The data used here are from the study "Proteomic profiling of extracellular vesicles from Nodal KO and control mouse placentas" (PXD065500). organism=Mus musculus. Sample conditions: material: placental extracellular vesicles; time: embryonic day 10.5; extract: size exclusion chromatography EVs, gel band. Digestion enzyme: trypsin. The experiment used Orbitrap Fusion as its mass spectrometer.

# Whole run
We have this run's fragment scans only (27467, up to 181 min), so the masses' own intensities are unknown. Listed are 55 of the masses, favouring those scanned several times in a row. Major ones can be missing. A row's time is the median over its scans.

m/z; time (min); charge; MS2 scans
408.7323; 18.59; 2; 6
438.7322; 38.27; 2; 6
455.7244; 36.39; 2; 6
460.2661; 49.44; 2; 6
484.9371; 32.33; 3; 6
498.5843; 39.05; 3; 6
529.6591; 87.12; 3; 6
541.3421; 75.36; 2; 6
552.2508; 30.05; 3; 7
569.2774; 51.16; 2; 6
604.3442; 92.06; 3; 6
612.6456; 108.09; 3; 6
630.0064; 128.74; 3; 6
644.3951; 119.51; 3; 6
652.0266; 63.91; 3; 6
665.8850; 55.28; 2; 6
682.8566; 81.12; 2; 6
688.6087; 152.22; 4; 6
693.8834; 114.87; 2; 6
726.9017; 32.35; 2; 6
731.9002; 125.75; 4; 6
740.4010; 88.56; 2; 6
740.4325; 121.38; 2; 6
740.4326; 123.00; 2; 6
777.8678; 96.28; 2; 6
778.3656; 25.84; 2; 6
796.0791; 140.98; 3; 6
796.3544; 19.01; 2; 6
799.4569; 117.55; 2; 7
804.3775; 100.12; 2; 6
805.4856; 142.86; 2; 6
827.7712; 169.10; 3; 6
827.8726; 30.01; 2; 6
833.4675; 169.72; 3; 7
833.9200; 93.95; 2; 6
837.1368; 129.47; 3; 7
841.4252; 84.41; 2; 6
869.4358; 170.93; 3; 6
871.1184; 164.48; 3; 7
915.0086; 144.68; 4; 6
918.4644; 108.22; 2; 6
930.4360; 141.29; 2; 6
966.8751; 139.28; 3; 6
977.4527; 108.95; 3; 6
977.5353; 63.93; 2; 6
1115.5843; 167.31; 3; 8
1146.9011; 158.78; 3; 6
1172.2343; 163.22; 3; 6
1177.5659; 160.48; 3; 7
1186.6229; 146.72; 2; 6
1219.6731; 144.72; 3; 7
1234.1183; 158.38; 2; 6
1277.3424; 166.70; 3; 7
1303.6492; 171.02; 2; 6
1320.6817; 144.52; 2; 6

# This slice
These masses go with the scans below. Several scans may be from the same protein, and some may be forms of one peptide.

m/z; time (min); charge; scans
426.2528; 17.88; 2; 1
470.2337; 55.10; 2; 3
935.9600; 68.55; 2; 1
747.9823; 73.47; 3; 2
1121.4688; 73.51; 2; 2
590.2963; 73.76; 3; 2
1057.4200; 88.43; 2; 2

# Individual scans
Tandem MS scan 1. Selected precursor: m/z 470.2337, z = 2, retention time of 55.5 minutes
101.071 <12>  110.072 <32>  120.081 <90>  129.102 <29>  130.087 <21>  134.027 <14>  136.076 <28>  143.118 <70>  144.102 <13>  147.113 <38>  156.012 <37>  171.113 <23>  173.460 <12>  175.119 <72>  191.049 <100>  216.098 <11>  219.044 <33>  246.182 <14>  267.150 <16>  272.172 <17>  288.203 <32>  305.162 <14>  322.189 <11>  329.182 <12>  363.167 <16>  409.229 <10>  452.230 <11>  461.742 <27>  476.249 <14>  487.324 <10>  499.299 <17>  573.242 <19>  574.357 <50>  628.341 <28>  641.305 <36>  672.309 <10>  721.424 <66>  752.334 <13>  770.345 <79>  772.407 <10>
Candidates, best first: {"GC[+58.0055]FSQLVK": "probable"}
Explained peaks:
| m/z | ion |
|---|---|
| 101.071 | imm Q |
| 120.081 | imm F |
| 129.102 | y1-H2O |
| 130.087 | y1-NH3 |
| 147.113 | y1 |
| 191.049 | a2 |
| 219.044 | b2 |
| 246.182 | y2 |
| 329.182 | int SQL |
| 363.167 | int FSQ |
| 476.249 | int FSQL |
| 487.324 | y4 |
| 574.357 | y5 |
| 721.424 | y6 |

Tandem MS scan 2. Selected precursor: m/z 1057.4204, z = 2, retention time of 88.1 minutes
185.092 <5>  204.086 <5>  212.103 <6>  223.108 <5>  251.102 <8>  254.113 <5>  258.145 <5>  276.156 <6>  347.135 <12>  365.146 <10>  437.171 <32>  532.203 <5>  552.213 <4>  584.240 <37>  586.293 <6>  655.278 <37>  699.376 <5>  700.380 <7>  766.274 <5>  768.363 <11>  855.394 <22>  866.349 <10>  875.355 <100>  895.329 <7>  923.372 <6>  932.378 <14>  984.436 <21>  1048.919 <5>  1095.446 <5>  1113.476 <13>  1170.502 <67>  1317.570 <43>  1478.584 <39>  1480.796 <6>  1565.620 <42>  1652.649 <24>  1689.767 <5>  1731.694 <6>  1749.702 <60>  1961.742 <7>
Candidates, best first: {"YSNPSSC[+58.0055]FGEESLAFC[+58.0055]EK": "probable"}
Explained peaks:
| m/z | ion |
|---|---|
| 185.092 | int PS |
| 212.103 | int NP |
| 223.108 | a2 |
| 251.102 | b2 |
| 258.145 | y2-H2O |
| 276.156 | y2 |
| 347.135 | b3-H2O |
| 365.146 | b3 |
| 437.171 | y3 |
| 532.203 | b5-NH3 |
| 584.240 | y4 |
| 655.278 | y5 |
| 768.363 | y6 |
| 855.394 | y7 |
| 866.349 | y15-H2O++ |
| 875.355 | y15++ |
| 923.372 | y16-H2O++ |
| 932.378 | y16++ |
| 984.436 | y8 |
| 1048.919 | precursor-NH3++ |
| 1113.476 | y9 |
| 1170.502 | y10 |
| 1317.570 | y11 |
| 1478.584 | y12 |
| 1565.620 | y13 |
| 1652.649 | y14 |
| 1731.694 | y15-H2O |
| 1749.702 | y15 |

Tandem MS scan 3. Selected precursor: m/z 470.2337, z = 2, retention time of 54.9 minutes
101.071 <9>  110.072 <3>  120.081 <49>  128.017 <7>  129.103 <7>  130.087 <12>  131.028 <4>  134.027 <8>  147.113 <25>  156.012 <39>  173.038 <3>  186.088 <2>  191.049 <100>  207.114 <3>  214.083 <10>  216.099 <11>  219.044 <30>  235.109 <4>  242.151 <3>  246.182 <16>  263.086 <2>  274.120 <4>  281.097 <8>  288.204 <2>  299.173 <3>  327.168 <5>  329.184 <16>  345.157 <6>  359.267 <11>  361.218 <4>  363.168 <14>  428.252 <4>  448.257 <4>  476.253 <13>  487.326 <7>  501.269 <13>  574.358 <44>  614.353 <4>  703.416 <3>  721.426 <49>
The same precursor as scan 1. Recurring here: that scan's b2, y1, y2, y4, y5 and y6.
Candidates, best first: {"GC[+58.0055]FSQLVK": "probable"}
Explained peaks:
| m/z | ion |
|---|---|
| 101.071 | imm Q |
| 120.081 | imm F |
| 129.103 | y1-H2O |
| 130.087 | y1-NH3 |
| 147.113 | y1 |
| 191.049 | a2 |
| 207.114 | int FS-CO |
| 216.099 | int SQ |
| 219.044 | b2 |
| 235.109 | int FS |
| 242.151 | int QL |
| 246.182 | y2 |
| 329.184 | int SQL |
| 345.157 | int FSQ-H2O |
| 359.267 | y3 |
| 361.218 | y6++ |
| 363.168 | int FSQ |
| 428.252 | int SQLV |
| 476.253 | int FSQL |
| 487.326 | y4 |
| 574.358 | y5 |
| 703.416 | y6-H2O |
| 721.426 | y6 |

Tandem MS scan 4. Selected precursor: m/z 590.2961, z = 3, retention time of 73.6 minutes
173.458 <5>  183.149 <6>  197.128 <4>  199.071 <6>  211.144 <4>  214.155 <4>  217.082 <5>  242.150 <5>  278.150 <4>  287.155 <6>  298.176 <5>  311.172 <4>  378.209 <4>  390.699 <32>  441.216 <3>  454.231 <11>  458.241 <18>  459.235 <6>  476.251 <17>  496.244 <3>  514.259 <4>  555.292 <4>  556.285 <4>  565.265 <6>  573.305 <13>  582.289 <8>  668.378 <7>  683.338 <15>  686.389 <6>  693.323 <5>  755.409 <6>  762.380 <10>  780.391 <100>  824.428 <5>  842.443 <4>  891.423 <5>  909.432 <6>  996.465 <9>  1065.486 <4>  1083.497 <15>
Candidates, best first: {"QLSFPLSSEPTQGSYK": "confident"}
Explained peaks:
| m/z | ion |
|---|---|
| 183.149 | int PL-CO |
| 199.071 | int SE-H2O |
| 211.144 | int PL |
| 214.155 | a2 |
| 217.082 | int SE |
| 242.150 | b2 |
| 298.176 | int PLS |
| 311.172 | b3-H2O |
| 390.699 | y7++ |
| 454.231 | y4 |
| 458.241 | b4-H2O |
| 476.251 | b4 |
| 514.259 | int PLSSE |
| 555.292 | b5-H2O |
| 565.265 | y5-NH3 |
| 573.305 | b5 |
| 582.289 | y5 |
| 668.378 | b6-H2O |
| 683.338 | y6 |
| 686.389 | b6 |
| 755.409 | b7-H2O |
| 762.380 | y7-H2O |
| 780.391 | y7 |
| 842.443 | b8-H2O |
| 891.423 | y8-H2O |
| 909.432 | y8 |
| 996.465 | y9 |
| 1065.486 | y10-H2O |
| 1083.497 | y10 |

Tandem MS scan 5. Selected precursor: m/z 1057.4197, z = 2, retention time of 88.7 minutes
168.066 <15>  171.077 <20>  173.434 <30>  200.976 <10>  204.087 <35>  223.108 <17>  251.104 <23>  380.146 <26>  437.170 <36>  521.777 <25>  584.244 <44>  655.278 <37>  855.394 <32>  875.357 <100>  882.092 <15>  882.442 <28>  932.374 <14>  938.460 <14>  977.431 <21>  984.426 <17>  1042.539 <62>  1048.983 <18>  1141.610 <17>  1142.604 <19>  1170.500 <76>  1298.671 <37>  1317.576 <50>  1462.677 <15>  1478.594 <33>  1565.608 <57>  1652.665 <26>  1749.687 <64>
Same precursor as scan 2. The peaks in common include that scan's y10, y11, y12, y13, y14, y15, y15++ and y16++.
Candidates, best first: {"YSNPSSC[+58.0055]FGEESLAFC[+58.0055]EK": "probable"}
Explained peaks:
| m/z | ion |
|---|---|
| 223.108 | a2 |
| 251.104 | b2 |
| 437.170 | y3 |
| 584.244 | y4 |
| 655.278 | y5 |
| 855.394 | y7 |
| 875.357 | y15++ |
| 932.374 | y16++ |
| 984.426 | y8 |
| 1170.500 | y10 |
| 1317.576 | y11 |
| 1478.594 | y12 |
| 1565.608 | y13 |
| 1652.665 | y14 |
| 1749.687 | y15 |

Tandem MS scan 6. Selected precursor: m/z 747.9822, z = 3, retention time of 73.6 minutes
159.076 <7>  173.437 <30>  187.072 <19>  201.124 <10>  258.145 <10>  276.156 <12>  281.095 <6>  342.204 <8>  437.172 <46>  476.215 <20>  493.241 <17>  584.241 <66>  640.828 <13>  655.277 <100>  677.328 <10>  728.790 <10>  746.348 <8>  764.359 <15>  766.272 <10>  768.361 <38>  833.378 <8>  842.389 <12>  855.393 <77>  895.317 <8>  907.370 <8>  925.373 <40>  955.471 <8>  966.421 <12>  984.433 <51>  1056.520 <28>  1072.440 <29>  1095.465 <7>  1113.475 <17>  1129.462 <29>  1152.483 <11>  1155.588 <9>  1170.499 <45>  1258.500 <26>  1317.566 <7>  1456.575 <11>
Compared with scan 2, the neutral mass is about 128.10 Da heavier. Shared peaks include scan 2's y4, y5, y6, y7, y8, y9, y10 and y11. Shifted by that mass: that scan's b3 to 493.241 (b4 here).
Candidates, best first: {"KYSNPSSC[+58.0055]FGEESLAFC[+58.0055]EK": "probable"}
Explained peaks:
| m/z | ion |
|---|---|
| 159.076 | int GE-CO |
| 187.072 | int GE |
| 201.124 | int SL |
| 258.145 | y2-H2O |
| 276.156 | y2 |
| 437.172 | y3 |
| 476.215 | b4-NH3 |
| 493.241 | b4 |
| 584.241 | y4 |
| 655.277 | y5 |
| 677.328 | b6 |
| 728.790 | b13-H2O++ |
| 746.348 | b7-H2O |
| 764.359 | b7 |
| 768.361 | y6 |
| 855.393 | y7 |
| 907.370 | b8-H2O |
| 925.373 | b8 |
| 966.421 | y8-H2O |
| 984.433 | y8 |
| 1072.440 | b9 |
| 1095.465 | y9-H2O |
| 1113.475 | y9 |
| 1129.462 | b10 |
| 1152.483 | y10-H2O |
| 1170.499 | y10 |
| 1258.500 | b11 |
| 1317.566 | y11 |
| 1456.575 | b13-H2O |
Likely co-fragmented peptide: EVLVTIESSGTFSK, 2+, precursor 748.89. Ions: b3 342.204, y8 842.389, y9 955.471, y10 1056.520, y11 1155.588

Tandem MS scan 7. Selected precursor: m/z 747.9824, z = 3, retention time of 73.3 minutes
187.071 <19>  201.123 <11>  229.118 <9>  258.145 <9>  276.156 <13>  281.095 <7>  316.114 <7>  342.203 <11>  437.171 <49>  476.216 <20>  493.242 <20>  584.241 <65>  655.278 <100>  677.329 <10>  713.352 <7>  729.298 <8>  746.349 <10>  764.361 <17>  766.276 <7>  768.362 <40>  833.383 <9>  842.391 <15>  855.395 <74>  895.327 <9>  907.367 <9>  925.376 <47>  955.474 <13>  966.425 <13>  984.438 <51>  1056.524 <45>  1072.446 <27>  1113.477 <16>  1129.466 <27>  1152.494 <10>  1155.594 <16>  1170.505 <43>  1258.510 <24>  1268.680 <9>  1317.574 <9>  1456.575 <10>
Same precursor as scan 6 and at about the same time. Recurring here: scan 6's y4, y5, y6, y7, y8, y9, y10 and y11.
Candidates, best first: {"KYSNPSSC[+58.0055]FGEESLAFC[+58.0055]EK": "probable"}
Explained peaks:
| m/z | ion |
|---|---|
| 187.071 | int GE |
| 201.123 | int SL |
| 258.145 | y2-H2O |
| 276.156 | y2 |
| 316.114 | int GEE |
| 437.171 | y3 |
| 476.216 | b4-NH3 |
| 493.242 | b4 |
| 584.241 | y4 |
| 655.278 | y5 |
| 677.329 | b6 |
| 746.349 | b7-H2O |
| 764.361 | b7 |
| 768.362 | y6 |
| 855.395 | y7 |
| 907.367 | b8-H2O |
| 925.376 | b8 |
| 966.425 | y8-H2O |
| 984.438 | y8 |
| 1072.446 | b9 |
| 1113.477 | y9 |
| 1129.466 | b10 |
| 1152.494 | y10-H2O |
| 1170.505 | y10 |
| 1258.510 | b11 |
| 1317.574 | y11 |
| 1456.575 | b13-H2O |
Likely co-fragmented peptide: EVLVTIESSGTFSK, 2+, precursor 748.89. Ions: b2 229.118, b3 342.203, y7 713.352, y8 842.391, y9 955.474, y10 1056.524, y11 1155.594, y12 1268.680

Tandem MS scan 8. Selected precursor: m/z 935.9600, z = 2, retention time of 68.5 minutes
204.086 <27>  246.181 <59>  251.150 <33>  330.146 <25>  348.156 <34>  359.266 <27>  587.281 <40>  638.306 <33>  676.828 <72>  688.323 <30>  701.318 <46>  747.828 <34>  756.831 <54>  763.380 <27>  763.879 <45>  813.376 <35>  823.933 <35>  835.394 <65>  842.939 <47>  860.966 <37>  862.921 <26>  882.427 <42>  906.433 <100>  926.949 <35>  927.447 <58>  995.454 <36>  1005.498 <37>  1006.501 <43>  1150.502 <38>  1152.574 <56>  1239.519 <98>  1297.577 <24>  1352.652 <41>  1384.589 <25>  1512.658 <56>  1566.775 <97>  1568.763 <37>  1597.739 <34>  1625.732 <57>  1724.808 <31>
Compared with scan 3, the neutral mass is about 931.45 Da heavier. Shared peaks include scan 3's y2 and y3. Shifted by that mass: scan 3's b2 to 1150.502 (b10 here).
Candidates, best first: {"FSQQLDGRGC[+58.0055]FSQLVK": "probable"}
Explained peaks:
| m/z | ion |
|---|---|
| 246.181 | y2 |
| 359.266 | y3 |
| 587.281 | b5-NH3 |
| 701.318 | b6-H2O |
| 747.828 | b13-H2O++ |
| 756.831 | b13++ |
| 813.376 | b14++ |
| 862.921 | b15++ |
| 882.427 | y7 |
| 926.949 | precursor-H2O++ |
| 927.447 | precursor-NH3++ |
| 1150.502 | b10 |
| 1152.574 | y10 |
| 1297.577 | b11 |
| 1384.589 | b12 |
| 1512.658 | b13 |
| 1597.739 | a14 |
| 1625.732 | b14 |
| 1724.808 | b15 |

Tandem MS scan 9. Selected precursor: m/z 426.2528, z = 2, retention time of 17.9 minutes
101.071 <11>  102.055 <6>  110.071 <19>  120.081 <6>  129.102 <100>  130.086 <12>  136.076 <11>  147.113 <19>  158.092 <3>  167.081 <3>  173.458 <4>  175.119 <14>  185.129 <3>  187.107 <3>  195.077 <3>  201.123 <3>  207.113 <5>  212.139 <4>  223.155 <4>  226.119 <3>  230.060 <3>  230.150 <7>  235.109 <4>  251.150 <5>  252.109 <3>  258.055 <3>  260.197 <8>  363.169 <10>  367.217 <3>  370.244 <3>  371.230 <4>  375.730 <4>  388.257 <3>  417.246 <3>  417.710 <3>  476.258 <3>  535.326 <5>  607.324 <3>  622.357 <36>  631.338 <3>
Candidates, best first: {"TKSFQLK": "confident"}
Explained peaks:
| m/z | ion |
|---|---|
| 101.071 | imm Q |
| 120.081 | imm F |
| 129.102 | y1-H2O |
| 130.086 | y1-NH3 |
| 147.113 | y1 |
| 212.139 | b2-H2O |
| 230.150 | b2 |
| 260.197 | y2 |
| 363.169 | int SFQ |
| 367.217 | y6-NH3++ |
| 370.244 | y3-H2O |
| 371.230 | y3-NH3 |
| 375.730 | y6++ |
| 388.257 | y3 |
| 417.246 | precursor-H2O++ |
| 476.258 | int SFQL |
| 535.326 | y4 |
| 622.357 | y5 |

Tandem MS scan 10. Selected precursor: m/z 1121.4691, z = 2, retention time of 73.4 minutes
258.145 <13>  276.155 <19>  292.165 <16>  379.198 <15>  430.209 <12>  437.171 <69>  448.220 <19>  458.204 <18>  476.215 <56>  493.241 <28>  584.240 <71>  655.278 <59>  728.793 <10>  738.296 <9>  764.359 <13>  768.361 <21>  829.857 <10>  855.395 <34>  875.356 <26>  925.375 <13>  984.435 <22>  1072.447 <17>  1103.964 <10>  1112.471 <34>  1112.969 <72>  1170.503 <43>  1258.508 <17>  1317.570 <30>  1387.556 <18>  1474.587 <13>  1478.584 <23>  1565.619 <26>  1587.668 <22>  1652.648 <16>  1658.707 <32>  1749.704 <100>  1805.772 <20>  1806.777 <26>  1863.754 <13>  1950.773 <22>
The same neutral mass as scan 6, at another charge and at about the same time. The peaks in common include that scan's y3, y4, y5, y6, y7, y8, y10 and y11.
Candidates, best first: {"KYSNPSSC[+58.0055]FGEESLAFC[+58.0055]EK": "probable"}
Explained peaks:
| m/z | ion |
|---|---|
| 258.145 | y2-H2O |
| 276.155 | y2 |
| 292.165 | b2 |
| 379.198 | b3 |
| 437.171 | y3 |
| 476.215 | b4-NH3 |
| 493.241 | b4 |
| 584.240 | y4 |
| 655.278 | y5 |
| 728.793 | b13-H2O++ |
| 764.359 | b7 |
| 768.361 | y6 |
| 829.857 | b15++ |
| 855.395 | y7 |
| 875.356 | y15++ |
| 925.375 | b8 |
| 984.435 | y8 |
| 1072.447 | b9 |
| 1112.471 | precursor-H2O++ |
| 1112.969 | precursor-NH3++ |
| 1170.503 | y10 |
| 1258.508 | b11 |
| 1317.570 | y11 |
| 1387.556 | b12 |
| 1474.587 | b13 |
| 1478.584 | y12 |
| 1565.619 | y13 |
| 1587.668 | b14 |
| 1652.648 | y14 |
| 1658.707 | b15 |
| 1749.704 | y15 |
| 1805.772 | b16 |
| 1806.777 | b16 M+1 |
| 1863.754 | y16 |
| 1950.773 | y17 |

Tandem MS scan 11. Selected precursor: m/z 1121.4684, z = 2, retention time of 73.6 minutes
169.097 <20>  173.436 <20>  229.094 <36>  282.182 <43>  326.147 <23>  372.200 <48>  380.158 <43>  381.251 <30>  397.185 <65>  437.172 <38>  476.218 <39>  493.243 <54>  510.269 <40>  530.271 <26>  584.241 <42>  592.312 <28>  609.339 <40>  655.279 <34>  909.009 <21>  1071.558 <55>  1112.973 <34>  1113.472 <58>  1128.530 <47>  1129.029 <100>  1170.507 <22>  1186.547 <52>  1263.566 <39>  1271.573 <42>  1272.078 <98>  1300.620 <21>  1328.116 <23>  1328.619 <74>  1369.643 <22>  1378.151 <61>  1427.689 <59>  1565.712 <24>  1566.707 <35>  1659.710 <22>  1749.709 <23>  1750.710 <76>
The same precursor as scan 10 and at about the same time. The peaks in common include that scan's b4, y3, y4, y5, y10 and y15.
Candidates, best first: {"KYSNPSSC[+58.0055]FGEESLAFC[+58.0055]EK": "probable"}
Explained peaks:
| m/z | ion |
|---|---|
| 437.172 | y3 |
| 476.218 | b4-NH3 |
| 493.243 | b4 |
| 584.241 | y4 |
| 655.279 | y5 |
| 1170.507 | y10 |
| 1749.709 | y15 |

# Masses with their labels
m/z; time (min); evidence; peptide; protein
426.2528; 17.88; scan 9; TKSFQLK; A2m
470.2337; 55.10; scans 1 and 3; GC[+58.0055]FSQLVK; A2m
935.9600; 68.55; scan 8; FSQQLDGRGC[+58.0055]FSQLVK; A2m
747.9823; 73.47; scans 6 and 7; KYSNPSSC[+58.0055]FGEESLAFC[+58.0055]EK; A2m
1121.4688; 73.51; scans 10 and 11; KYSNPSSC[+58.0055]FGEESLAFC[+58.0055]EK; A2m
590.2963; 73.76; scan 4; QLSFPLSSEPTQGSYK; A2m
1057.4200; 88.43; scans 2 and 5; YSNPSSC[+58.0055]FGEESLAFC[+58.0055]EK; A2m

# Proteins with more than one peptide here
- Scans 1, 2, 3, 4, 5, 6, 7, 8, 9, 10 and 11: 6 peptides of Alpha-2-macroglobulin-P (A2m, Q6GQT1). These scans cover residues 195-210 and 277-318 of its 1474 residues.